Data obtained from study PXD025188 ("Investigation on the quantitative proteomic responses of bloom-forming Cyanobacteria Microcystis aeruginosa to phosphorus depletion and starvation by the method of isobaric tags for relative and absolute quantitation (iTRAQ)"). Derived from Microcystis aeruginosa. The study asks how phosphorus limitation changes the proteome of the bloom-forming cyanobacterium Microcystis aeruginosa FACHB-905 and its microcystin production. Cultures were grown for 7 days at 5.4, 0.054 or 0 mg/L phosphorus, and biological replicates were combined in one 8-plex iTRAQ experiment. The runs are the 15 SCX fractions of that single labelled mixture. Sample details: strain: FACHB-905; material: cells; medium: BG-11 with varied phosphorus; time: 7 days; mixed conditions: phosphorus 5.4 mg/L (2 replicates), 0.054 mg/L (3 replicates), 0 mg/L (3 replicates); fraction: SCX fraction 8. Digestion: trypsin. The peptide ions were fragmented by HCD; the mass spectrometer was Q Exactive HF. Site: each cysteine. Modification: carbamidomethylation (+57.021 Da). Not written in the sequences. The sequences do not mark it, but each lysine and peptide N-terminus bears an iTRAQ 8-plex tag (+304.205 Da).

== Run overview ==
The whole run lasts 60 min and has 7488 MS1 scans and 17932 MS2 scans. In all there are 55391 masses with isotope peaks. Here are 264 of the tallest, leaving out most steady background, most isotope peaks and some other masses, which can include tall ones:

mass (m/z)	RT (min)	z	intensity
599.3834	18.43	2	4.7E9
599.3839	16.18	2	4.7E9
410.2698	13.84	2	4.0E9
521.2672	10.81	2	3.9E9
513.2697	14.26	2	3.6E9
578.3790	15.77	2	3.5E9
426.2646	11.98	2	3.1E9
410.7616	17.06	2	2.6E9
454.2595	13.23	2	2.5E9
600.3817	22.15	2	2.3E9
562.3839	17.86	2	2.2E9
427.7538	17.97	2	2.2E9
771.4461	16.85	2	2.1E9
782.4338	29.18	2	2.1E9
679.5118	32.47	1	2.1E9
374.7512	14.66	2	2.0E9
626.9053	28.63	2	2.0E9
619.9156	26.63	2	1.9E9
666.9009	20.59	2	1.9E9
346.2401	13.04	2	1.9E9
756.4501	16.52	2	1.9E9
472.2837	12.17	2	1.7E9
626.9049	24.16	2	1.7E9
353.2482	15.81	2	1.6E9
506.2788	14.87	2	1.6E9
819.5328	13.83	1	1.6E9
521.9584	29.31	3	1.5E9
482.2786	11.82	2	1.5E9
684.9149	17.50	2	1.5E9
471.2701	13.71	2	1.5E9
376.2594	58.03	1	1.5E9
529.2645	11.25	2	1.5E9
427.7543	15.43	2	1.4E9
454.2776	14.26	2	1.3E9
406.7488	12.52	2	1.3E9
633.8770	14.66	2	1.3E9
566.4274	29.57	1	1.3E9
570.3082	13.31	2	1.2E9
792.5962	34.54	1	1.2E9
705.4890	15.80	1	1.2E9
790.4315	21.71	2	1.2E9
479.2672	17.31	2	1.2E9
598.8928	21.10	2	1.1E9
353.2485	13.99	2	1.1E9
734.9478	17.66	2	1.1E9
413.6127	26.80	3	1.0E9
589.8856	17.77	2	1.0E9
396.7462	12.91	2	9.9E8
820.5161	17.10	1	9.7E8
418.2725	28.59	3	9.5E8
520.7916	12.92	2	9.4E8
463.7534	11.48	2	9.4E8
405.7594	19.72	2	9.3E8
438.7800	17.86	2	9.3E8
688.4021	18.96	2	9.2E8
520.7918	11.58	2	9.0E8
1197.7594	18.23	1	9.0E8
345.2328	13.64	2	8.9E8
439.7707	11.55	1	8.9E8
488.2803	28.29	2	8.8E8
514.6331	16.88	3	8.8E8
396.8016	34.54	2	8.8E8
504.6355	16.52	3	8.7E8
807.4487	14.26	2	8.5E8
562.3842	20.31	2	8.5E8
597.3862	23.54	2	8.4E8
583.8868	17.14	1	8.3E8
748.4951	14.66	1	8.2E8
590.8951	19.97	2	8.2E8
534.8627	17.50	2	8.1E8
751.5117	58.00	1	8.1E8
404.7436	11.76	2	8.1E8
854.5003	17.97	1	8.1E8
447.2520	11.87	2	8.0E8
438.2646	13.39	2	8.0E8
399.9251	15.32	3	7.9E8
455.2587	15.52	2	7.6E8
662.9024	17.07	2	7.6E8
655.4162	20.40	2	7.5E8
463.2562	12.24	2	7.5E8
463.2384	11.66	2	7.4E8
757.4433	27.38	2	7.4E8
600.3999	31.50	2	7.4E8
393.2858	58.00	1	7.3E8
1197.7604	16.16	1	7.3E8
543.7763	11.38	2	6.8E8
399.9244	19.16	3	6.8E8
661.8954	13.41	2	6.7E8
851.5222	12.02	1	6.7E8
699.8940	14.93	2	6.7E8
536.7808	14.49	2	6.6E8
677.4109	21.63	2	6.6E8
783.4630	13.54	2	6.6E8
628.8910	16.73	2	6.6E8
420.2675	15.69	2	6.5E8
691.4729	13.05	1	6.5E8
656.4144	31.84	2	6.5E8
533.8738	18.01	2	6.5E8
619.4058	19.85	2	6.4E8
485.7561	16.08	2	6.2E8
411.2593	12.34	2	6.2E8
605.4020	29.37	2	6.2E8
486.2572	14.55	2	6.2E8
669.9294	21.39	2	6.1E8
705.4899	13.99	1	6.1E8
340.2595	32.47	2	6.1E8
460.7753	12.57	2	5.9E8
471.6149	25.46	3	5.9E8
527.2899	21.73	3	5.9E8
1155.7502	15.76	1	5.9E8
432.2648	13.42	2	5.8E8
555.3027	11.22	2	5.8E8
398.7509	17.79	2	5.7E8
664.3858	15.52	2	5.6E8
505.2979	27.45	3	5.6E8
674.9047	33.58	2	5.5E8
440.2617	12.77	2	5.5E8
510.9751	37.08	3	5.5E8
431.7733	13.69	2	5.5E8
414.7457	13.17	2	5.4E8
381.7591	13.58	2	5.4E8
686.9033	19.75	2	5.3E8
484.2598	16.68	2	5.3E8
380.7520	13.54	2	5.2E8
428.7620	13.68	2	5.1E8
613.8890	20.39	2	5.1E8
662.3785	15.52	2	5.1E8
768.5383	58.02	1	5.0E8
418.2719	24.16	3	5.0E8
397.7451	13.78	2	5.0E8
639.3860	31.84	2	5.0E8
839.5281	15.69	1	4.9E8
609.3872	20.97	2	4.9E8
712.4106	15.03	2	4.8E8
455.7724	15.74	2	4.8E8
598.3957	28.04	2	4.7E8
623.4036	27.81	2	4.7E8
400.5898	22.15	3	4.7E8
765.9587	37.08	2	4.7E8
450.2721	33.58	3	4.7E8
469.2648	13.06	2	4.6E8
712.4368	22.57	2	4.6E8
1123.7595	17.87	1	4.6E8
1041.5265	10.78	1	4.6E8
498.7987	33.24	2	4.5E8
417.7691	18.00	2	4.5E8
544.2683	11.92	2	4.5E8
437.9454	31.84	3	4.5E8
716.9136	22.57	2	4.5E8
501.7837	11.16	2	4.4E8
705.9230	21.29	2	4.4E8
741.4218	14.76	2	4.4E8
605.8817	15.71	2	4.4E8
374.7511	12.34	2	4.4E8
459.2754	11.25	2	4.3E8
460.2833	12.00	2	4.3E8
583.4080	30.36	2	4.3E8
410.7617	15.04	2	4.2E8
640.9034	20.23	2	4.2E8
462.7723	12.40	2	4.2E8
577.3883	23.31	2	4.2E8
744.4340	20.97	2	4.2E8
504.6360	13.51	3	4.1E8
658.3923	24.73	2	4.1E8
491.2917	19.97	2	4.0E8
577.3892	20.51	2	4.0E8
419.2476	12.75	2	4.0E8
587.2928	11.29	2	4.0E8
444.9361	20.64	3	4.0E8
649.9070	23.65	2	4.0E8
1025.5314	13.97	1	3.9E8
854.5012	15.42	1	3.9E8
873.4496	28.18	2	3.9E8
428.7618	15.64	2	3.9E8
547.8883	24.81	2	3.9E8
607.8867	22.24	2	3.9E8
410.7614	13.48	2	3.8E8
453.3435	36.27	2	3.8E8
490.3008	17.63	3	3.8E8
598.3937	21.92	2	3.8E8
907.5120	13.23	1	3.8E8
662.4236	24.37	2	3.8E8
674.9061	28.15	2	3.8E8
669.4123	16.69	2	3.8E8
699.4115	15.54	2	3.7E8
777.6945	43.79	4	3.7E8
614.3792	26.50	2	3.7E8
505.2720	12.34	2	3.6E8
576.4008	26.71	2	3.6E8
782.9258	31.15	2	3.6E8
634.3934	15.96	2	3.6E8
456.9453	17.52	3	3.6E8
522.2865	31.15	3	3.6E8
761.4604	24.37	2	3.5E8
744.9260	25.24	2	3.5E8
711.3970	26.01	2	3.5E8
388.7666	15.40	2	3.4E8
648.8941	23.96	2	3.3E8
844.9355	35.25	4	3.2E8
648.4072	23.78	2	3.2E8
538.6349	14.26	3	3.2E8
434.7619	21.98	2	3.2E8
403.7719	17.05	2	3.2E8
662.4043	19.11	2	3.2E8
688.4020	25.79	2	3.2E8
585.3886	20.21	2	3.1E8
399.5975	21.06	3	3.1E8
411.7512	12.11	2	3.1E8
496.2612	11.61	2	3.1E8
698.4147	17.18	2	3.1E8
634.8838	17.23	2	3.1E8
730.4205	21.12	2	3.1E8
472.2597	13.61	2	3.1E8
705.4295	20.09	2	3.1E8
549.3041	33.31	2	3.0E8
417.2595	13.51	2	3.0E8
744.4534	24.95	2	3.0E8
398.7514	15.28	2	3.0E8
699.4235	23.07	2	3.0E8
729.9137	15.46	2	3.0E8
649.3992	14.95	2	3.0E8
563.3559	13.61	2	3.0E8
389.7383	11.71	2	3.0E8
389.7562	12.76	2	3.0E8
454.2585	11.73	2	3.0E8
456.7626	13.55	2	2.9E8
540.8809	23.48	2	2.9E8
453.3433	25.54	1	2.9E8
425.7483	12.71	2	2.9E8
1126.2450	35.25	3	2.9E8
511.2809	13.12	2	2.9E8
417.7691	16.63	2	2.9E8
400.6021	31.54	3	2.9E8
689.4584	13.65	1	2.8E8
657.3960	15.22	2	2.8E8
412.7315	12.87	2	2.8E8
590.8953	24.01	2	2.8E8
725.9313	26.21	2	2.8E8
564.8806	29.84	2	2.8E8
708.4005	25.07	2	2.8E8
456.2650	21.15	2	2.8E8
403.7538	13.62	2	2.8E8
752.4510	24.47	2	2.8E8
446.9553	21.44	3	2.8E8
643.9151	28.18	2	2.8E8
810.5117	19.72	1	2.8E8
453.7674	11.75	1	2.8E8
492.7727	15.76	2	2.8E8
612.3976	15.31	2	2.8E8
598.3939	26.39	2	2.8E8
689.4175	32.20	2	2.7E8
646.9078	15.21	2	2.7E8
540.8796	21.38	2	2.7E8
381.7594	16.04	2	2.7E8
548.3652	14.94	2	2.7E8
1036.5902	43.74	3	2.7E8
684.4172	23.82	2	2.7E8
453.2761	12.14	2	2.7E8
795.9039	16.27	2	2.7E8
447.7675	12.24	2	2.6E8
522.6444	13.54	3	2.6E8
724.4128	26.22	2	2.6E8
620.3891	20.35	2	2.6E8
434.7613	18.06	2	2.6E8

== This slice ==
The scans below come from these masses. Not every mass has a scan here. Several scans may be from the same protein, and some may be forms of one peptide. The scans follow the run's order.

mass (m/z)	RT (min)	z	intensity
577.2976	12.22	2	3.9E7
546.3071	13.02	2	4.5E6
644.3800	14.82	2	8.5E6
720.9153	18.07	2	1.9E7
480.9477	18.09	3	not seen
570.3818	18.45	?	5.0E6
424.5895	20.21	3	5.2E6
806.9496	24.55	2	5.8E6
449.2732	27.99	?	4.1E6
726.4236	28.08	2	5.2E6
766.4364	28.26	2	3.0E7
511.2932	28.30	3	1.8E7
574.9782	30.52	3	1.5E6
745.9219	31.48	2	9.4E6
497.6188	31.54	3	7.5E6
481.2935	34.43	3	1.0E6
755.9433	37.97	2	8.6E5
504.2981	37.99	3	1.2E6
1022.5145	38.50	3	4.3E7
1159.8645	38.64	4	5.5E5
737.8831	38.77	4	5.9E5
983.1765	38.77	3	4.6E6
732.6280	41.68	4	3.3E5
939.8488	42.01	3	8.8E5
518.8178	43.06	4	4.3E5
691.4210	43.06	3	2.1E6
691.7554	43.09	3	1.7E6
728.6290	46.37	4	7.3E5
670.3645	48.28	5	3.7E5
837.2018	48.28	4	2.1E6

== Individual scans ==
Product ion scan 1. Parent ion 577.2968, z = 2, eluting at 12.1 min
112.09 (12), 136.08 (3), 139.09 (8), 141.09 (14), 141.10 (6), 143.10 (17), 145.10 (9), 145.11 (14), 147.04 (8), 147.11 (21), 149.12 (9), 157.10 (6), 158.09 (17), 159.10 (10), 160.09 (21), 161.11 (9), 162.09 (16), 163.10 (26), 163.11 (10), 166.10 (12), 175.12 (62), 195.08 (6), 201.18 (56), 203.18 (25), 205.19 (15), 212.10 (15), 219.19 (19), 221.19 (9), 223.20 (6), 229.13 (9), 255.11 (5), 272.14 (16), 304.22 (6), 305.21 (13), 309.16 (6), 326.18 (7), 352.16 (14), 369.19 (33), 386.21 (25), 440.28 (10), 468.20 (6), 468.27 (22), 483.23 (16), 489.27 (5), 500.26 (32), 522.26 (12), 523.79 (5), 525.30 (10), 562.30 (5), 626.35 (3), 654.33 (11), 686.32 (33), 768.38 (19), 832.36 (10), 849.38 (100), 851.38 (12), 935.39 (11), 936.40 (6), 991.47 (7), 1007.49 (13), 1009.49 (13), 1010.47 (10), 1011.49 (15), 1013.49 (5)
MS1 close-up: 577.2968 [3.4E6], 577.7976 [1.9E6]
Best hit: YGENPNR
How sure: 90%
Source protein: Glycine--tRNA ligase alpha subunit (glyQ, B0JSD7)
Explained peaks:
175.12 → y1
369.19 → y3-NH3
686.32 → y6
500.26 → y4
386.21 → y3
468.27 → b1
768.38 → b4
158.09 → y1-NH3
272.14 → y2-NH3
483.23 → y4-NH3
305.21 → cleaved tag
112.09 → imm(R-NH3)
654.33 → b3
440.28 → a1
525.30 → b2
136.08 → imm(Y)
626.35 → a3

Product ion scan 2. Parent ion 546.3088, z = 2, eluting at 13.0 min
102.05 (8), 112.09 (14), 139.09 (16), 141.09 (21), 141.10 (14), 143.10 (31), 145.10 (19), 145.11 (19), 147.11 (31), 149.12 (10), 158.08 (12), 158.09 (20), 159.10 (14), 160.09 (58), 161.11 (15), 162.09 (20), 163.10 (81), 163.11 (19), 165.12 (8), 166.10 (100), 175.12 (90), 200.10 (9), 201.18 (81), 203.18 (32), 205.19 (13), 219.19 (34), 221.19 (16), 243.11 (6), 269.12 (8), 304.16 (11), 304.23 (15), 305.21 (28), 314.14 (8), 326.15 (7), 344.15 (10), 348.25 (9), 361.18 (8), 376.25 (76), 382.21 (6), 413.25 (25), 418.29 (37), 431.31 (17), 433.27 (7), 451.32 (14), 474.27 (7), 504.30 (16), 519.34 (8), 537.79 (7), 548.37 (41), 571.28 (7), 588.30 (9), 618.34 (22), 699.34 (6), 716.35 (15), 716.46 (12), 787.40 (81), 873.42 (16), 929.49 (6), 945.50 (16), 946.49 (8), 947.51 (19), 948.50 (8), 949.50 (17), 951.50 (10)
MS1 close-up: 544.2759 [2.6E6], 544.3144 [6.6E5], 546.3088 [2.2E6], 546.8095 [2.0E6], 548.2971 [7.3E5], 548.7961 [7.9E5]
Best hit: AQNLGER
How sure: 90%
Source protein: Phycocyanin operon protein W (MAE_39700, B0JQS3)
Explained peaks:
175.12 → y1
376.25 → b1
305.21 → cleaved tag
618.34 → b3
158.09 → y1-NH3
504.30 → b2
112.09 → imm(R-NH3)
304.16 → y2
344.15 → y3-NH3
588.30 → y5
348.25 → a1
361.18 → y3
102.05 → imm(E)
474.27 → y4
571.28 → y5-NH3
537.79 → parent-NH3 2+
699.34 → y6-NH3

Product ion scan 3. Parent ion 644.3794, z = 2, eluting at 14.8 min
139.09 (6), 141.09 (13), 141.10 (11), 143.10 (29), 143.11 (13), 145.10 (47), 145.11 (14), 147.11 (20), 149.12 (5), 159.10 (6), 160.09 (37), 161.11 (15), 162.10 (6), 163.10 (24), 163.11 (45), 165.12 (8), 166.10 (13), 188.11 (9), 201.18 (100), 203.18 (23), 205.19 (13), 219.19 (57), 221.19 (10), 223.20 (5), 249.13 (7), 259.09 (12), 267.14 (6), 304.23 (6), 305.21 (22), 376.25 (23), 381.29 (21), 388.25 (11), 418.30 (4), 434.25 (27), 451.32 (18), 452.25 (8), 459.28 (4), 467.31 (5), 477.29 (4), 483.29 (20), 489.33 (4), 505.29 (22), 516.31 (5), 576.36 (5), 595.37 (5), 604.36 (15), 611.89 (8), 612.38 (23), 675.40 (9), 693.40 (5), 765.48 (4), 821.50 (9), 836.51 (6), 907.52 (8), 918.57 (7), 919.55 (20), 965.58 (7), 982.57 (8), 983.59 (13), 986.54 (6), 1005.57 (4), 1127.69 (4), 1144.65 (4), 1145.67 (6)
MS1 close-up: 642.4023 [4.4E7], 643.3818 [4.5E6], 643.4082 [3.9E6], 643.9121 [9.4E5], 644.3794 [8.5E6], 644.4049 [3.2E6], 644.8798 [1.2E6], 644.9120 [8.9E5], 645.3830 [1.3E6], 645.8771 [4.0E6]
Best hit: M[Oxidation]AGLGSK
How sure: 55%
Source protein: Anion-transporting ATPase (MAE_22010, B0JG18), if the peptide is right
Explained peaks:
612.38 → parent-CH4SO 2+
305.21 → cleaved tag
451.32 → y1
452.25 → b1
836.51 → y6
595.37 → y3
693.40 → b4
516.31 → b3-CH4SO
459.28 → b2-CH4SO
765.48 → y5

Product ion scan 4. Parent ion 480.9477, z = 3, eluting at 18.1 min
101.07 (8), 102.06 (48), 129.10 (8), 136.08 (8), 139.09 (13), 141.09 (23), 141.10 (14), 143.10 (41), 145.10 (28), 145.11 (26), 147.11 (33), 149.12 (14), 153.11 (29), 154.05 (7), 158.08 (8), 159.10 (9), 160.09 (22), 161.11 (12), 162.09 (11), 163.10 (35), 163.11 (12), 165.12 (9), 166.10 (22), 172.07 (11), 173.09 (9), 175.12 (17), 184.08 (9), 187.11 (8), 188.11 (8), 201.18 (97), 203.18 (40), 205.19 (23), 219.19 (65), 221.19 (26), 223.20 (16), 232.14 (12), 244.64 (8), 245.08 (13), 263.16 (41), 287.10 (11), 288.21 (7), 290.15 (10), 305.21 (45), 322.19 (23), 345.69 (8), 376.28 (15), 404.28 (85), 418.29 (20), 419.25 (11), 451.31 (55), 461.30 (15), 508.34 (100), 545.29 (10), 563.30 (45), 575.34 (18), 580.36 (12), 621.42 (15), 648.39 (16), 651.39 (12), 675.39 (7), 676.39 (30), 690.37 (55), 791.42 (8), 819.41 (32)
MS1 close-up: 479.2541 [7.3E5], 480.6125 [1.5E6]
Best hit: VGNDELGK via the M+1 peak
How sure: 99%
Source protein: Putative sugar kinase (MAE_27510, B0JJD1)
Explained peaks:
508.34 → y2
404.28 → b1
451.31 → y1
690.37 → b4
102.06 → imm(E)
305.21 → cleaved tag
819.41 → b5
575.34 → b3
461.30 → b2
621.42 → y3
376.28 → a1
287.10 → internal GND
791.42 → a5

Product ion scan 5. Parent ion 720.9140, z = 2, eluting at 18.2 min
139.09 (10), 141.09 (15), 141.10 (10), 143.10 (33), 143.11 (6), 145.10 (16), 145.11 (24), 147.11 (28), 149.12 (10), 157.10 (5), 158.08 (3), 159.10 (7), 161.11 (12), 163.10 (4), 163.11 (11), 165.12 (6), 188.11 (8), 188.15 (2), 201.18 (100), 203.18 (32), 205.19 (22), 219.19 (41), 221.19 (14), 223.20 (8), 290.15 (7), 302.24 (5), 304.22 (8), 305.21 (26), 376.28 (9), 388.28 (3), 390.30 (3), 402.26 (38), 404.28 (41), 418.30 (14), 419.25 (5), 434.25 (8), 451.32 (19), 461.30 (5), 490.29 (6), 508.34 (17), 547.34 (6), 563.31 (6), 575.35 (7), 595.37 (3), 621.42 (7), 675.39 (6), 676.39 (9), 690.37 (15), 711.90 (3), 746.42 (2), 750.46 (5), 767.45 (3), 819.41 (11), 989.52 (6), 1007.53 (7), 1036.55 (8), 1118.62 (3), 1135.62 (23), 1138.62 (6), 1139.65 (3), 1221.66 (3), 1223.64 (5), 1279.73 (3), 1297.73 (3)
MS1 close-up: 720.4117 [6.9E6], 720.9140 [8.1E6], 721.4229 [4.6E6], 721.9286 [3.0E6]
Best hit: VGNDELGK via the M+1 peak
How sure: 99%
Source protein: Putative sugar kinase (MAE_27510, B0JJD1)
Explained peaks:
404.28 → b1
305.21 → cleaved tag
451.32 → y1
508.34 → y2
690.37 → b4
819.41 → b5
376.28 → a1
1036.55 → y7
621.42 → y3
575.35 → b3
547.34 → a3
989.52 → b7
750.46 → y4
461.30 → b2
711.90 → parent-NH3 2+

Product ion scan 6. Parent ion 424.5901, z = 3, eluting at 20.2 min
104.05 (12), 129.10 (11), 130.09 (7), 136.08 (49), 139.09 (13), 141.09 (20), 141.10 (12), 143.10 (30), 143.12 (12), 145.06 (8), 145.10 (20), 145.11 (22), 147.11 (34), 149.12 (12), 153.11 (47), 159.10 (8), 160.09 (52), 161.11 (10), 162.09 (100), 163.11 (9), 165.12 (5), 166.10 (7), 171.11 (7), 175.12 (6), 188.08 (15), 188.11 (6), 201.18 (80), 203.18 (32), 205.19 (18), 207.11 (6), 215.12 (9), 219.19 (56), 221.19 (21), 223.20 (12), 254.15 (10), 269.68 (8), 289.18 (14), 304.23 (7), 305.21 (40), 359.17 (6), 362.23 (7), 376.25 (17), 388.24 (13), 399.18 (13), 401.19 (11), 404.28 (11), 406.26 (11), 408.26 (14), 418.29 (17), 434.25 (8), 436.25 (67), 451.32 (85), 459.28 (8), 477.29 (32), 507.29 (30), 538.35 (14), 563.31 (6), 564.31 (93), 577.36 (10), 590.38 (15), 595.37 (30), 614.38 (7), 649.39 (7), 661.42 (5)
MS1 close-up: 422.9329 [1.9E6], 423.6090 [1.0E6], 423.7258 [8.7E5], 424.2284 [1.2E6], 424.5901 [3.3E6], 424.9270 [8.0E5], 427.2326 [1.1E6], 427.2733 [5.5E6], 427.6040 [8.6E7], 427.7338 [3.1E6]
Best hit: MAGLGSK
How sure: 80%
Source protein: Anion-transporting ATPase (MAE_22010, B0JG18), if the peptide is right
Explained peaks:
564.31 → b3
451.32 → y1
436.25 → b1
305.21 → cleaved tag
595.37 → y3
507.29 → b2
538.35 → y2
289.18 → y3-H2O 2+
408.26 → a1
104.05 → imm(M)
577.36 → y3-H2O
269.68 → y2 2+

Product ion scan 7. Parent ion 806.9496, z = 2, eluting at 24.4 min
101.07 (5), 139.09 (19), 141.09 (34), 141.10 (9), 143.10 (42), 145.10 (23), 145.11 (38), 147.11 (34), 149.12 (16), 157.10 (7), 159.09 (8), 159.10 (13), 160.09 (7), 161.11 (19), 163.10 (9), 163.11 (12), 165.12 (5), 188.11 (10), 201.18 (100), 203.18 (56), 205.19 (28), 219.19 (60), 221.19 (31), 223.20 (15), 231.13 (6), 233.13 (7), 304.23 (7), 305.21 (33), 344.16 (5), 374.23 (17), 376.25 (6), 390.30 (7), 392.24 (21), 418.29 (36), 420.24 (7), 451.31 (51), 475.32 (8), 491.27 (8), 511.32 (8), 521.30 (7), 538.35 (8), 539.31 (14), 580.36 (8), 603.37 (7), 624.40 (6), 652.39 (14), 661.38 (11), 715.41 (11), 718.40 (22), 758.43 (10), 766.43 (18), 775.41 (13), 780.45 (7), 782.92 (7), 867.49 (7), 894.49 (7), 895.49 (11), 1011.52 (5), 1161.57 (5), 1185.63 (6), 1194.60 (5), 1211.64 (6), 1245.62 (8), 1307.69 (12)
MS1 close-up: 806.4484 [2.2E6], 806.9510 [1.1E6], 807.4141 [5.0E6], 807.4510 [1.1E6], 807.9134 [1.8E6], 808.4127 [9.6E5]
Best hit: IGQDWQEK via the M+1 peak
How sure: 95%
Source protein: Cell envelope-related transcriptional attenuator (MAE_03000, B0JMV8)
Explained peaks:
451.31 → y1
418.29 → b1
305.21 → cleaved tag
718.40 → b4
159.09 → imm(W)
475.32 → b2
580.36 → y2
390.30 → a1
894.49 → y4
603.37 → b3
101.07 → imm(Q)
1161.57 → b7
1194.60 → y7

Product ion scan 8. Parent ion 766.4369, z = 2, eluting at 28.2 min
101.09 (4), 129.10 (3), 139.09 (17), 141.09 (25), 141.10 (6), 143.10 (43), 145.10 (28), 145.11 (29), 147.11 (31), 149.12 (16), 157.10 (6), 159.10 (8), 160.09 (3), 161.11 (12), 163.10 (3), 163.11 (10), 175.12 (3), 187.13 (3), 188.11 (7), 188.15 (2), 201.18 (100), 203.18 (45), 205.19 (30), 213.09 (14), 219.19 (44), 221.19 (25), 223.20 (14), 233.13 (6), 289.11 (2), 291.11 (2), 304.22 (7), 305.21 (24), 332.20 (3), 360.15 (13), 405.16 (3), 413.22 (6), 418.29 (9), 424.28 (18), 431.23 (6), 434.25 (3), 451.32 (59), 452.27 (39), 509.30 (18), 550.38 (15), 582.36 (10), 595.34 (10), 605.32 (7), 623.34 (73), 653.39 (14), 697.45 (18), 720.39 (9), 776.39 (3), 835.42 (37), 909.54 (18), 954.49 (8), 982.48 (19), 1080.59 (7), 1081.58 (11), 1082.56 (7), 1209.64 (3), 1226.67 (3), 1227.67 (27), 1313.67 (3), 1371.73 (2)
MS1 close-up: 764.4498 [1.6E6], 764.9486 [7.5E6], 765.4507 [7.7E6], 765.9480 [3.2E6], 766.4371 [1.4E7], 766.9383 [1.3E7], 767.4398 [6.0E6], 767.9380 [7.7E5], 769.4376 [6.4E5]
Best hit: FGNPDFVK
How sure: 99%
Source protein: Acetolactate synthase (ilvB, B0JPB2)
Explained peaks:
623.34 → b3
451.32 → y1
452.27 → b1
835.42 → b5
305.21 → cleaved tag
982.48 → b6
909.54 → y5
509.30 → b2
697.45 → y3
424.28 → a1
550.38 → y2
360.15 → internal PDF
595.34 → a3
720.39 → b4
954.49 → a6
1080.59 → y7
605.32 → b3-H2O

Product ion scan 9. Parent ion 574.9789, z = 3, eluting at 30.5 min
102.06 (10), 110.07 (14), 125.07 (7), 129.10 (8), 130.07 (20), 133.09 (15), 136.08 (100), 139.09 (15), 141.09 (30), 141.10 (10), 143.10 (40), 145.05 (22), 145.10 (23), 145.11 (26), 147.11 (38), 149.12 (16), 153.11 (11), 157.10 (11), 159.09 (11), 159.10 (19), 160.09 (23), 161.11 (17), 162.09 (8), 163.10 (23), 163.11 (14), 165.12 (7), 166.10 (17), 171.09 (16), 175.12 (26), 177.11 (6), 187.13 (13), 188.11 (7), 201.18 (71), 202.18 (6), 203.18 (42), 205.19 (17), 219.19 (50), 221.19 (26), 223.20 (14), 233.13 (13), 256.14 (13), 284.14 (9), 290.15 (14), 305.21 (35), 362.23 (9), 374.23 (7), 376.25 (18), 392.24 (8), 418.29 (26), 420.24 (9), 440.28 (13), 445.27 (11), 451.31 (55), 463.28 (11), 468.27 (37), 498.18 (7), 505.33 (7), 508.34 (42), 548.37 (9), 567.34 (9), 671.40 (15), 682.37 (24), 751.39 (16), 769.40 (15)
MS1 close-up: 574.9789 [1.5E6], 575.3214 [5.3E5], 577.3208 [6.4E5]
Best hit: unassigned

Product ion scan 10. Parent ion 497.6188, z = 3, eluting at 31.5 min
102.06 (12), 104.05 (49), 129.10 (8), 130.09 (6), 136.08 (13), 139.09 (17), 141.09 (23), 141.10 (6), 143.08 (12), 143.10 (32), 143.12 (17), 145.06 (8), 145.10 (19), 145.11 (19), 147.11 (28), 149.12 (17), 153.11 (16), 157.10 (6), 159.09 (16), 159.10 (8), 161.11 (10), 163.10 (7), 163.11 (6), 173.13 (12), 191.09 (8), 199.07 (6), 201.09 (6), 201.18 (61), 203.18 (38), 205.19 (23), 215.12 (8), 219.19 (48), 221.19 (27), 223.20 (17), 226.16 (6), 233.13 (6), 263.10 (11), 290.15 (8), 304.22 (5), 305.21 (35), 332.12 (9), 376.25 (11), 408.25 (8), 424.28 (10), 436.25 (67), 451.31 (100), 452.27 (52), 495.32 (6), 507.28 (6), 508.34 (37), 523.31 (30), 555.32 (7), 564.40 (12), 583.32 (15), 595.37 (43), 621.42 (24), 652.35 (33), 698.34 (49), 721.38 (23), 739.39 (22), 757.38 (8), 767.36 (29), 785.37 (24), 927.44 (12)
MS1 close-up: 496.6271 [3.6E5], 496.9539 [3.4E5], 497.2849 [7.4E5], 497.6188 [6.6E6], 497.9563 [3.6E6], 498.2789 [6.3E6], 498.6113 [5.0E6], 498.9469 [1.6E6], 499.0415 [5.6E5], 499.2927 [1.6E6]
Best hit: FAESMGLK
How sure: 99%
Source protein: Acetolactate synthase (ilvB, B0JPB2)
Explained peaks:
451.31 → y1
104.05 → imm(M)
305.21 → cleaved tag
652.35 → b3
523.31 → b2
621.42 → y3
721.38 → b4-H2O
739.39 → b4
102.06 → imm(E)
564.40 → y2
927.44 → b6
424.28 → a1
495.32 → a2
226.16 → y1 2+

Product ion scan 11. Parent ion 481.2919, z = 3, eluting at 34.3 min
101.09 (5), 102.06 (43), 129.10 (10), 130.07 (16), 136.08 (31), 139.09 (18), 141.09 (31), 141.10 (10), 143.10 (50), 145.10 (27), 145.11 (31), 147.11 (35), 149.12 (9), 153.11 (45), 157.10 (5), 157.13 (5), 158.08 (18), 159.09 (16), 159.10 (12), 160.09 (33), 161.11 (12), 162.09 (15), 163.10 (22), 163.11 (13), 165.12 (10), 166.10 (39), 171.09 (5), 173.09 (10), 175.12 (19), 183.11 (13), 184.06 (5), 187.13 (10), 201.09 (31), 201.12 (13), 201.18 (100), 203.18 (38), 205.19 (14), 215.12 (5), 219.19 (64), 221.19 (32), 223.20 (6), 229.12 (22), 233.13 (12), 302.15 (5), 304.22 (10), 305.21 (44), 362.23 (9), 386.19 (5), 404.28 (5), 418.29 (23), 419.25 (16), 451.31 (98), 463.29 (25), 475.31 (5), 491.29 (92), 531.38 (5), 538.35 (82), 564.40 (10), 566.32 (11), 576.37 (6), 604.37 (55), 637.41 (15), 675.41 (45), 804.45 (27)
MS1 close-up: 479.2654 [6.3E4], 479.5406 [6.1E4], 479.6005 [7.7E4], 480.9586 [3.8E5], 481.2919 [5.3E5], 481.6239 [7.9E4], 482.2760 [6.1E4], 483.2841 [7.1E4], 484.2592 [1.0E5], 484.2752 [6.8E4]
Best hit: WLAEVSK via the M+1 peak
How sure: 99%
Source protein: McnE protein (mcnE, B0JJW8)
Explained peaks:
451.31 → y1
491.29 → b1
538.35 → y2
604.37 → b2
675.41 → b3
305.21 → cleaved tag
102.06 → imm(E)
804.45 → b4
463.29 → a1
419.25 → y5 2+
159.09 → imm(W)
637.41 → y3
576.37 → a2

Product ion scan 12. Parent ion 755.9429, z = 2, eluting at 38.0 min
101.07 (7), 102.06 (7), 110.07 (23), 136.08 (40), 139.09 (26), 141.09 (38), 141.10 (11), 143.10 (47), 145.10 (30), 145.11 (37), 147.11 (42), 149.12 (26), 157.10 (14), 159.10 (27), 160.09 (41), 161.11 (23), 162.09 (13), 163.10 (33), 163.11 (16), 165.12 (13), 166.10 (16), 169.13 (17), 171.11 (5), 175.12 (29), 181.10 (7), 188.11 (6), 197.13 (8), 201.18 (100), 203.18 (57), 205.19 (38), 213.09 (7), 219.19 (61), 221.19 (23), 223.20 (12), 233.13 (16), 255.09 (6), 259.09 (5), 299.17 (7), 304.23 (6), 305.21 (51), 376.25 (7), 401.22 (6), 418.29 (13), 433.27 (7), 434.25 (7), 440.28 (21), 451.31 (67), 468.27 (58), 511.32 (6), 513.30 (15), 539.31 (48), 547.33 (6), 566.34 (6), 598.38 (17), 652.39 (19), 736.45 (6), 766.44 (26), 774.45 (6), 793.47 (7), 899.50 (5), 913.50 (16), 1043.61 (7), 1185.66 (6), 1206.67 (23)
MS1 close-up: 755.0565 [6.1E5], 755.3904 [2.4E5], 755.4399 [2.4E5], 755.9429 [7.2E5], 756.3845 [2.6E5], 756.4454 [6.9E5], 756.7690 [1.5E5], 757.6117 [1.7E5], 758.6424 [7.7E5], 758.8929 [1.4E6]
Best hit: YALNFFK
How sure: 98%
Source protein: McnE protein (mcnE, B0JJW8)
Explained peaks:
451.31 → y1
468.27 → b1
305.21 → cleaved tag
539.31 → b2
136.08 → imm(Y)
766.44 → b4
440.28 → a1
652.39 → b3
598.38 → y2
913.50 → b5
1043.61 → y6
511.32 → a2

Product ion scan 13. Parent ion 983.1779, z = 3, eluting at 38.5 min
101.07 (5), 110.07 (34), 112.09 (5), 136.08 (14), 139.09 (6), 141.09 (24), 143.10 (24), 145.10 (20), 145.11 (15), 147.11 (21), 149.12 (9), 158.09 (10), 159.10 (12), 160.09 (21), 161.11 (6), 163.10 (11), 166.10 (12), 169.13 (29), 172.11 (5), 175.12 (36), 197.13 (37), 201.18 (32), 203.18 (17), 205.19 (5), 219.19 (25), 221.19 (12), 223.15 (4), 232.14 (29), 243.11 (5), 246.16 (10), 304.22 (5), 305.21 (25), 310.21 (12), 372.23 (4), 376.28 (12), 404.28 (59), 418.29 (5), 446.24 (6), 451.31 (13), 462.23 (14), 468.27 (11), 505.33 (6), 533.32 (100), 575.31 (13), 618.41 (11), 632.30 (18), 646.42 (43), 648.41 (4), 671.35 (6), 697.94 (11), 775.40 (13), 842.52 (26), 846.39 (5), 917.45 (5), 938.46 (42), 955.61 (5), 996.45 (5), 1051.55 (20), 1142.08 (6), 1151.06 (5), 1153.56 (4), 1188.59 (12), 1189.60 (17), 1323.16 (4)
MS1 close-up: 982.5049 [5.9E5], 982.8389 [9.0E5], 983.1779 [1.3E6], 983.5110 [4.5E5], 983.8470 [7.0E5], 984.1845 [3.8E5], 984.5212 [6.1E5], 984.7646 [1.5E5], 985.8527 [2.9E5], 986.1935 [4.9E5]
Best hit: VEIPVIASGGAGNCQHIYEALTEGR via the M+2 peak
How sure: 75%
Could also be: VEIPVIASGGAGN[Deamidated]CQHIYEALTEGR via the M+1 peak (prob. 15%); VEIPVIASGGAGNCQ[Deamidated]HIYEALTEGR via the M+1 peak (prob. 10%)
Deamidation and a 13C precursor both add about 1 Da.
Source protein: Imidazole glycerol phosphate synthase subunit HisF (hisF, B0JY78)
Explained peaks for the leading candidate:
533.32 → b2
404.28 → b1
646.42 → b3
938.46 → y8
197.13 → internal PV
175.12 → y1
110.07 → imm(H)
232.14 → y2
169.13 → internal PV-CO
842.52 → b5
1051.55 → y9
1189.60 → y10 M+1
462.23 → y4
136.08 → imm(Y)
575.31 → y5
775.40 → y7
376.28 → a1
1188.59 → y10
310.21 → internal IPV
618.41 → a3
158.09 → y1-NH3
505.33 → a2
1142.08 → b19-NH3 2+
955.61 → b6
101.07 → imm(Q)
112.09 → imm(R-NH3)

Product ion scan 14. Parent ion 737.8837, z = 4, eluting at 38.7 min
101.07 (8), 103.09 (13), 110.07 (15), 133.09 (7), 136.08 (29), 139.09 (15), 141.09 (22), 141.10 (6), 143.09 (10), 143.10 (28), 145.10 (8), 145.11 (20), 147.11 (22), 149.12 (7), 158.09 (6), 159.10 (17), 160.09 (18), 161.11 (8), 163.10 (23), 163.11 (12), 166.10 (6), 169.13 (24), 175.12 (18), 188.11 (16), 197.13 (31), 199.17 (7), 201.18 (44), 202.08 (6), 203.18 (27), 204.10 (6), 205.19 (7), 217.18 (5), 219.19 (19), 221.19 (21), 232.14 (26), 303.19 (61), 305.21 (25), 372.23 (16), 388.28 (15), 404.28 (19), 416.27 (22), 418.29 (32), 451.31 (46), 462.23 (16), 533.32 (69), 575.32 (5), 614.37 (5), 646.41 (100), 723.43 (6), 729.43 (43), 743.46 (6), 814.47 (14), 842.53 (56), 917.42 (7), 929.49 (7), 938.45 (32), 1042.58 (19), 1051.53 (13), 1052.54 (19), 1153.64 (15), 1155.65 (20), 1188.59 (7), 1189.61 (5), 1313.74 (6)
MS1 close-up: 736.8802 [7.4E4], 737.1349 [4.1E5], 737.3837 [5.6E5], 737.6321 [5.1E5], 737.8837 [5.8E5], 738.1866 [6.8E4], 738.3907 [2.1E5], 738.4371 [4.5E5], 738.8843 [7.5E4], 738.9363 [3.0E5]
Best hit: VEIPVIASGGAGNCQHIYEALTEGR via the M+3 peak
How sure: 85%
Could also be: VEIPVIASGGAGN[Deamidated]CQHIYEALTEGR via the M+2 peak (prob. 10%)
Deamidation and a 13C precursor both add about 1 Da.
Source protein: Imidazole glycerol phosphate synthase subunit HisF (hisF, B0JY78)
Explained peaks for the leading candidate:
646.41 → b3
533.32 → b2
842.53 → b5
938.45 → y8
136.08 → imm(Y)
232.14 → y2
305.21 → cleaved tag
404.28 → b1
1052.54 → y9 M+1
175.12 → y1
462.23 → y4
110.07 → imm(H)
1051.53 → y9
101.07 → imm(Q)
1188.59 → y10
202.08 → internal SGG
158.09 → y1-NH3
743.46 → b4
575.32 → y5

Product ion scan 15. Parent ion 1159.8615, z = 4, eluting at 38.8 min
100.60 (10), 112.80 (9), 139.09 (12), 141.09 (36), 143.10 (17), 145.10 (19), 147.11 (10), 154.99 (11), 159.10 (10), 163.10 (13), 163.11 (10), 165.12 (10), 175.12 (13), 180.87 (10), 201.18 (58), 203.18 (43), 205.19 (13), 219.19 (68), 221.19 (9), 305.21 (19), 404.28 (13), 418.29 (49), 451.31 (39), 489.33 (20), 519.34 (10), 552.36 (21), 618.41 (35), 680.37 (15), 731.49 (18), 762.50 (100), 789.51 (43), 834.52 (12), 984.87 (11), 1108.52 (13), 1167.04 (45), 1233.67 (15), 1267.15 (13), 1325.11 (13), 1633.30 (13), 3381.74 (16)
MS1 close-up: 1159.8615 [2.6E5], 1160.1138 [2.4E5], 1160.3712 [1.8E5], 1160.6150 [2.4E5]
Best hit: unassigned

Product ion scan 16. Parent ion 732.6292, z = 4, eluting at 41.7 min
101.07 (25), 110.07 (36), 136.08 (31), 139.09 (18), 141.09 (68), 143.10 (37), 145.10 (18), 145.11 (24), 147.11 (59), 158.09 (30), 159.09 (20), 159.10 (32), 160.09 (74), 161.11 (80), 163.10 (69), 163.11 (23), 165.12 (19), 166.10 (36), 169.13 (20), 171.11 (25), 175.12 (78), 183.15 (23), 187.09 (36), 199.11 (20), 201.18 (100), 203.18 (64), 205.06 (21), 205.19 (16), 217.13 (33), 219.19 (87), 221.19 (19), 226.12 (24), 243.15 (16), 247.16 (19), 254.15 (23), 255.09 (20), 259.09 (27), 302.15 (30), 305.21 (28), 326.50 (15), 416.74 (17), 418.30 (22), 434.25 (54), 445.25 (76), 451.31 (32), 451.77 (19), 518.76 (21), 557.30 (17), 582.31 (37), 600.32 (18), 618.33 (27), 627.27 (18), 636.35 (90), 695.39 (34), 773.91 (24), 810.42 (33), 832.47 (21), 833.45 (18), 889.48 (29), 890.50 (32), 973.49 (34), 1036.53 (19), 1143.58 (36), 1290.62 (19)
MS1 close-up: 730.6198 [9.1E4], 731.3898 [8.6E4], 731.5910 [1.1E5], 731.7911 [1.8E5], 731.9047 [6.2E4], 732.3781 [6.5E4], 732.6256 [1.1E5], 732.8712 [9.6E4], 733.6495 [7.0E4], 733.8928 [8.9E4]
Best hit: ETTPVGM[Oxidation]FAVANPFGLYDLHGNVR via the M+2 peak
How sure: 95%
Source protein: Sulfatase-modifying factor enzyme-like domain-containing protein (MAE_23970, B0JH67)
Explained peaks:
636.35 → b3
175.12 → y1
445.25 → y4
434.25 → b1
582.31 → y5
1143.58 → y10
110.07 → imm(H)
695.39 → y6
973.49 → y8
810.42 → y7
136.08 → imm(Y)
158.09 → y1-NH3
302.15 → internal PFG
889.48 → b6
305.21 → cleaved tag
618.33 → b3-H2O
254.15 → internal PVG
832.47 → b5
1036.53 → b7

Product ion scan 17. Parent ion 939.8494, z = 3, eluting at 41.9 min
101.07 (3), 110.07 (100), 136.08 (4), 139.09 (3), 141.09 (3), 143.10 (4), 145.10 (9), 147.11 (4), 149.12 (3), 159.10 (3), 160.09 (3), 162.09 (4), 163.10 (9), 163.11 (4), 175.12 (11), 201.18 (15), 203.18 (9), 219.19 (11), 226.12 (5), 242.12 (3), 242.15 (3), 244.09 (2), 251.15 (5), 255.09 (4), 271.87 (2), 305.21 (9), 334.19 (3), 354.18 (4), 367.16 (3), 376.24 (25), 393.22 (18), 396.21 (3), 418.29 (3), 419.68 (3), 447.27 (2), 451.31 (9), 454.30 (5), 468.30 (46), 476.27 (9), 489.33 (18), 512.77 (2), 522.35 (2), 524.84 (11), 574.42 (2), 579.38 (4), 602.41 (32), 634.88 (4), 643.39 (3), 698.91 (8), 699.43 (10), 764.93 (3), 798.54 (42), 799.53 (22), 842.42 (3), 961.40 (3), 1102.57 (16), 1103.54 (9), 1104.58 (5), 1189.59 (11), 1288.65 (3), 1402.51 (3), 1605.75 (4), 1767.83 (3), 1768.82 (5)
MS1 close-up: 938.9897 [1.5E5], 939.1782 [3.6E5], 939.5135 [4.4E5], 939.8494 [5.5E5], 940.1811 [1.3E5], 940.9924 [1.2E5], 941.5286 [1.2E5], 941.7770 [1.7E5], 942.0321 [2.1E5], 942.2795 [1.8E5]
Best hit: AILPVHLYGQMVSPQQLQDFAR via the M+2 peak
How sure: 98%
Source protein: Predicted pyridoxal dependent aminotransferase (MAE_37120, B0JNV4)
Explained peaks:
110.07 → imm(H)
468.30 → b6 2+
798.54 → b5
602.41 → b3
376.24 → b1
489.33 → b2
393.22 → y3
1102.57 → y9
1189.59 → y10
524.84 → b7 2+
175.12 → y1
305.21 → cleaved tag
698.91 → b10 2+
226.12 → internal PQ
251.15 → internal HL
634.88 → b9 2+
354.18 → internal PQQ
136.08 → imm(Y)
1767.83 → y15
101.07 → imm(Q)
1288.65 → y11
242.15 → internal QL
334.19 → internal PVH
574.42 → a3
244.09 → internal QD

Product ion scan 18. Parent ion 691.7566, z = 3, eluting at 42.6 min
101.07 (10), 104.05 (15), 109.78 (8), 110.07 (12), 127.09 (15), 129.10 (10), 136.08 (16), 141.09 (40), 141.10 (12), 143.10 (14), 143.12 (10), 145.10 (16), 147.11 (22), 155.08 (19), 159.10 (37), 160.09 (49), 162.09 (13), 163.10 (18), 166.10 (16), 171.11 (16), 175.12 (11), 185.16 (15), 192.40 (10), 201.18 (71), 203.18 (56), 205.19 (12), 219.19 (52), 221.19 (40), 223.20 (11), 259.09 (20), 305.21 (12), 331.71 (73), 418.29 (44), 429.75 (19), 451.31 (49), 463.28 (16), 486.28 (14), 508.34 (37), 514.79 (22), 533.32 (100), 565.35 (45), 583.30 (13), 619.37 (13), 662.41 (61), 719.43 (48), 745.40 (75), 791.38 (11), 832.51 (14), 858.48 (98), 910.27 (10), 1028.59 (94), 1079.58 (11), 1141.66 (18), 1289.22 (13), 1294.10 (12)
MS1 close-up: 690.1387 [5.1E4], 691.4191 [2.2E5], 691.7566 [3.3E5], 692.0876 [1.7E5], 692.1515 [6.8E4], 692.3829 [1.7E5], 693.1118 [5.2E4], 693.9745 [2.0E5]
Best hit: IDPDLIGLVIGPGGK via the M+1 peak
How sure: 99%
Source protein: Polyribonucleotide nucleotidyltransferase (pnp, B0JYC3)
Explained peaks:
533.32 → b2
858.48 → b5
1028.59 → b7
745.40 → b4
331.71 → y4 2+
662.41 → y4
451.31 → y1
719.43 → y5
565.35 → y3
418.29 → b1
508.34 → y2
155.08 → internal GP
1141.66 → b8
171.11 → internal IG
127.09 → internal GP-CO
832.51 → y6
305.21 → cleaved tag
143.12 → internal IG-CO

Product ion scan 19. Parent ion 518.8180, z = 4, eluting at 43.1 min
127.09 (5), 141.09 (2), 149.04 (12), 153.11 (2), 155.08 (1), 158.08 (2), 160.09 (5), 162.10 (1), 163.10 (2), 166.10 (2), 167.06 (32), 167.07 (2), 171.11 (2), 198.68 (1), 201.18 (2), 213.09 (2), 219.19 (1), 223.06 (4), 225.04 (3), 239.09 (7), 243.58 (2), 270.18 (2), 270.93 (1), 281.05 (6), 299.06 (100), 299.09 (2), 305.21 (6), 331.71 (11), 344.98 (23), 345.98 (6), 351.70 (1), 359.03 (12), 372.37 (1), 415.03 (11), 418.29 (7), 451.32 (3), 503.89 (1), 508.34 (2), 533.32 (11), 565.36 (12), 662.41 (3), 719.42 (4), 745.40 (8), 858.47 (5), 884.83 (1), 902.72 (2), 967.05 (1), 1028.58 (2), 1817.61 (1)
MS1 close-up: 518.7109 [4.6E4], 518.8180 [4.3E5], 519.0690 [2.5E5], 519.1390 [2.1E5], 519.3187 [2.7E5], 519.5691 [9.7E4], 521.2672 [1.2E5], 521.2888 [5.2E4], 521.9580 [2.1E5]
Best hit: IDPDLIGLVIGPGGK
How sure: 99%
Source protein: Polyribonucleotide nucleotidyltransferase (pnp, B0JYC3)
Explained peaks:
565.36 → y3
533.32 → b2
331.71 → y4 2+
745.40 → b4
418.29 → b1
305.21 → cleaved tag
858.47 → b5
719.42 → y5
451.32 → y1
662.41 → y4
508.34 → y2
1028.58 → b7
351.70 → y5-NH3 2+

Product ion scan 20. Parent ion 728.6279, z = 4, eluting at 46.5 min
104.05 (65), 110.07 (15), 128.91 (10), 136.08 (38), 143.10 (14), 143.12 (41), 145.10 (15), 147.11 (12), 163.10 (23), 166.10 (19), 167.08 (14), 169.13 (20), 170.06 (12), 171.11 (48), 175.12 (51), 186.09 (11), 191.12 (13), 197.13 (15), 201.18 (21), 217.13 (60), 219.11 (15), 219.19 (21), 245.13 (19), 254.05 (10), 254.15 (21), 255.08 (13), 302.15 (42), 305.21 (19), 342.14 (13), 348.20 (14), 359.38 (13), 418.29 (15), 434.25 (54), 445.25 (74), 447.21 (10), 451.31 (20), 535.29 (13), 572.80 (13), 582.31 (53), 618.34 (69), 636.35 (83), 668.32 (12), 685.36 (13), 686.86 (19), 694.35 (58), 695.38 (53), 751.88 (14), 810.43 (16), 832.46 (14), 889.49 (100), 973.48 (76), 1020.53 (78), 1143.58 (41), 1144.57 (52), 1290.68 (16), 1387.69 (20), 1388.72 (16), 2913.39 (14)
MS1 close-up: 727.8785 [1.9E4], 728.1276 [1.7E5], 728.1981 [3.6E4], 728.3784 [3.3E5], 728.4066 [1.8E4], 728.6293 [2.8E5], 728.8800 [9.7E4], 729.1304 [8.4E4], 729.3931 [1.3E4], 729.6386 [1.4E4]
Best hit: ETTPVGMFAVANPFGLYDLHGNVR via the M+2 peak
How sure: 80%
Could also be: ETTPVGMFAVAN[Deamidated]PFGLYDLHGNVR via the M+1 peak (prob. 20%)
Deamidation and a 13C precursor both add about 1 Da.
Source protein: Sulfatase-modifying factor enzyme-like domain-containing protein (MAE_23970, B0JH67)
Explained peaks for the leading candidate:
889.49 → b6
636.35 → b3
1020.53 → b7
973.48 → y8
445.25 → y4
618.34 → b3-H2O
104.05 → imm(M)
217.13 → internal PF-CO
694.35 → y12 2+
434.25 → b1
582.31 → y5
695.38 → y6
1144.57 → y10 M+1
175.12 → y1
171.11 → internal AV
302.15 → internal PFG
1143.58 → y10
143.12 → internal AV-CO
136.08 → imm(Y)
254.15 → internal PVG
169.13 → internal PV-CO
1387.69 → y12
245.13 → internal PF
305.21 → cleaved tag
810.43 → y7
1290.68 → y11
197.13 → internal PV
219.11 → internal FA
110.07 → imm(H)
832.46 → b5
348.20 → y6 2+
535.29 → b2
191.12 → internal FA-CO
685.36 → y12-H2O 2+
186.09 → internal AN

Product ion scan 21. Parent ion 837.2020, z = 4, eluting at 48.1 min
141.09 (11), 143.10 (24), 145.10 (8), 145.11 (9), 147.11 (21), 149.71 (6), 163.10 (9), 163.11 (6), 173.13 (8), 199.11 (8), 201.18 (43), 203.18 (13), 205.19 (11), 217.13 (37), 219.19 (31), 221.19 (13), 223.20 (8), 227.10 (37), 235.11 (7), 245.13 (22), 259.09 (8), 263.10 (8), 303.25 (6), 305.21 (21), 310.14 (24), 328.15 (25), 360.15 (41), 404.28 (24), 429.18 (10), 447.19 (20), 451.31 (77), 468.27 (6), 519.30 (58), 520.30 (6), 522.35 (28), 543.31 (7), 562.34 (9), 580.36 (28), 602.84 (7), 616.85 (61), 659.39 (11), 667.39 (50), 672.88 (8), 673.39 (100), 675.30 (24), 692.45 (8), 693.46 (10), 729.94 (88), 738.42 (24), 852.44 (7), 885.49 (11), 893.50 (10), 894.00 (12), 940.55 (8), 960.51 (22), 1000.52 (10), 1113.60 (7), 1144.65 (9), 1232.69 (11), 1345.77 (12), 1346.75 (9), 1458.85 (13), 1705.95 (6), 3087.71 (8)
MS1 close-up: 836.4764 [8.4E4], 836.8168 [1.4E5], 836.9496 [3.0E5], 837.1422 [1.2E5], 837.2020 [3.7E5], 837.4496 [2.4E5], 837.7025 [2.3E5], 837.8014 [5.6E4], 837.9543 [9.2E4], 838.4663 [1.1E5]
Best hit: VDPVRDVFILPETPFDSLDFASEK via the M+1 peak
How sure: 99%
Source protein: Putative oxidoreductase (MAE_11790, B0JSV7)
Explained peaks:
673.39 → b9 2+
729.94 → b10 2+
451.31 → y1
616.85 → b8 2+
519.30 → b2
667.39 → y3
360.15 → internal PFD
227.10 → internal PE
217.13 → internal PF-CO
580.36 → y2
328.15 → internal PET
738.42 → y4
310.14 → internal PET-H2O
404.28 → b1
675.30 → internal PFDSLD
245.13 → internal PF
305.21 → cleaved tag
447.19 → internal PFDS
1458.85 → b10
894.00 → b13 2+ M+1
1345.77 → b9
885.49 → y5
1232.69 → b8
1000.52 → y6
893.50 → b13 2+
562.34 → y2-H2O
199.11 → internal TP
263.10 → internal FD
1113.60 → y7
543.31 → b7 2+
235.11 → internal FD-CO

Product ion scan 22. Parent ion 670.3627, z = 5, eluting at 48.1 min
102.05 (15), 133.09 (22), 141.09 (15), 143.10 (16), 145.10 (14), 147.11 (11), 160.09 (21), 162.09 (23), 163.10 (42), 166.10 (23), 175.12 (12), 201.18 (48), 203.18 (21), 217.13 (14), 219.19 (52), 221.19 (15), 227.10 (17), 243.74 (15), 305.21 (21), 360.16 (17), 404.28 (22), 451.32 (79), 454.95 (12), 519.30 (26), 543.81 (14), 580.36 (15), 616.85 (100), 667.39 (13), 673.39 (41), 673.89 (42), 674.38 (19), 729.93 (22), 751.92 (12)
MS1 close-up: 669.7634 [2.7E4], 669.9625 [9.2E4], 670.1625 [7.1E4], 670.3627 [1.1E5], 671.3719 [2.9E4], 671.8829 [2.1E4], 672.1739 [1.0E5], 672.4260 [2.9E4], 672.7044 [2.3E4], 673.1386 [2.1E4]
Best hit: VDPVRDVFILPETPFDSLDFASEK via the M+3 peak
How sure: 90%
Source protein: Putative oxidoreductase (MAE_11790, B0JSV7)
Explained peaks:
616.85 → b8 2+
451.32 → y1
673.89 → b9 2+ M+1
673.39 → b9 2+
519.30 → b2
729.93 → b10 2+
404.28 → b1
305.21 → cleaved tag
360.16 → internal PFD
580.36 → y2
102.05 → imm(E)
667.39 → y3

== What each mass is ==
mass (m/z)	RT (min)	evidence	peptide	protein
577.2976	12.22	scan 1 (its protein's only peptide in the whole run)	YGENPNR	glyQ (rests on one peptide)
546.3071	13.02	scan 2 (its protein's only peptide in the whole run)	AQNLGER	Phycocyanin operon protein W (B0JQS3) (rests on one peptide)
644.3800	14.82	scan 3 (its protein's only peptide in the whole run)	M[Oxidation]AGLGSK (uncertain)	Anion-transporting ATPase (B0JG18), if the peptide is right (rests on one peptide)
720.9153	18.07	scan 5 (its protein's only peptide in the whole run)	VGNDELGK via the M+1 peak	Putative sugar kinase (B0JJD1) (rests on one peptide)
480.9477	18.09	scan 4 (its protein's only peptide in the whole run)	VGNDELGK via the M+1 peak	Putative sugar kinase (B0JJD1) (rests on one peptide)
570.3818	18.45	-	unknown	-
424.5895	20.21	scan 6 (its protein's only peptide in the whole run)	MAGLGSK (uncertain)	Anion-transporting ATPase (B0JG18), if the peptide is right (rests on one peptide)
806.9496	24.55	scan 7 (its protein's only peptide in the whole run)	IGQDWQEK via the M+1 peak	Cell envelope-related transcriptional attenuator (B0JMV8) (rests on one peptide)
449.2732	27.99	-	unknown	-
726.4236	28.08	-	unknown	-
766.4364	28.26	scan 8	FGNPDFVK	ilvB
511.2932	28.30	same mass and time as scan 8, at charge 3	FGNPDFVK	ilvB
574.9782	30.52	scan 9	unknown	-
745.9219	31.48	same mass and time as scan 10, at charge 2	FAESMGLK	ilvB
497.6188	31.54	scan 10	FAESMGLK	ilvB
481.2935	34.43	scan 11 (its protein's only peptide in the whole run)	WLAEVSK via the M+1 peak	mcnE (rests on one peptide)
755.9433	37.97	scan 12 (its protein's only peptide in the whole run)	YALNFFK	mcnE (rests on one peptide)
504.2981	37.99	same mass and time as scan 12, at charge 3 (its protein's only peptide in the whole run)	YALNFFK	mcnE (rests on one peptide)
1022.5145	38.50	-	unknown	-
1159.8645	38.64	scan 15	unknown	-
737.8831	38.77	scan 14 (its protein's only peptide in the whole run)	VEIPVIASGGAGNCQHIYEALTEGR via the M+3 peak	hisF (rests on one peptide)
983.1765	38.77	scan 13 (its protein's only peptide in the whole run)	VEIPVIASGGAGNCQHIYEALTEGR via the M+2 peak (uncertain)	hisF (rests on one peptide)
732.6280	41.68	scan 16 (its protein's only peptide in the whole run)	ETTPVGM[Oxidation]FAVANPFGLYDLHGNVR via the M+2 peak	Sulfatase-modifying factor enzyme-like domain-containing protein (B0JH67) (rests on one peptide)
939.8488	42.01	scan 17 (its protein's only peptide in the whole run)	AILPVHLYGQMVSPQQLQDFAR via the M+2 peak	Predicted pyridoxal dependent aminotransferase (B0JNV4) (rests on one peptide)
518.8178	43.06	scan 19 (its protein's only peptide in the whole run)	IDPDLIGLVIGPGGK	pnp (rests on one peptide)
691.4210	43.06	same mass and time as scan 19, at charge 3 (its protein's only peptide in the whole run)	IDPDLIGLVIGPGGK	pnp (rests on one peptide)
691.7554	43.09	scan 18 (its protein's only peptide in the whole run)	IDPDLIGLVIGPGGK via the M+1 peak	pnp (rests on one peptide)
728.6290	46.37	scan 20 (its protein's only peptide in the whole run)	ETTPVGMFAVANPFGLYDLHGNVR via the M+2 peak (uncertain)	Sulfatase-modifying factor enzyme-like domain-containing protein (B0JH67) (rests on one peptide)
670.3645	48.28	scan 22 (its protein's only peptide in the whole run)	VDPVRDVFILPETPFDSLDFASEK via the M+3 peak	Putative oxidoreductase (B0JSV7) (rests on one peptide)
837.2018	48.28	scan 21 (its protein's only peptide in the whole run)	VDPVRDVFILPETPFDSLDFASEK via the M+1 peak	Putative oxidoreductase (B0JSV7) (rests on one peptide)

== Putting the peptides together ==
- Scans 8 and 10: 2 peptides of Acetolactate synthase (ilvB, B0JPB2). These scans cover residues 484-499 of its 550 residues.
- Scans 11 and 12: 2 peptides of McnE protein (mcnE, B0JJW8). These scans cover residues 1269-1275 and 1303-1309 of its 1418 residues.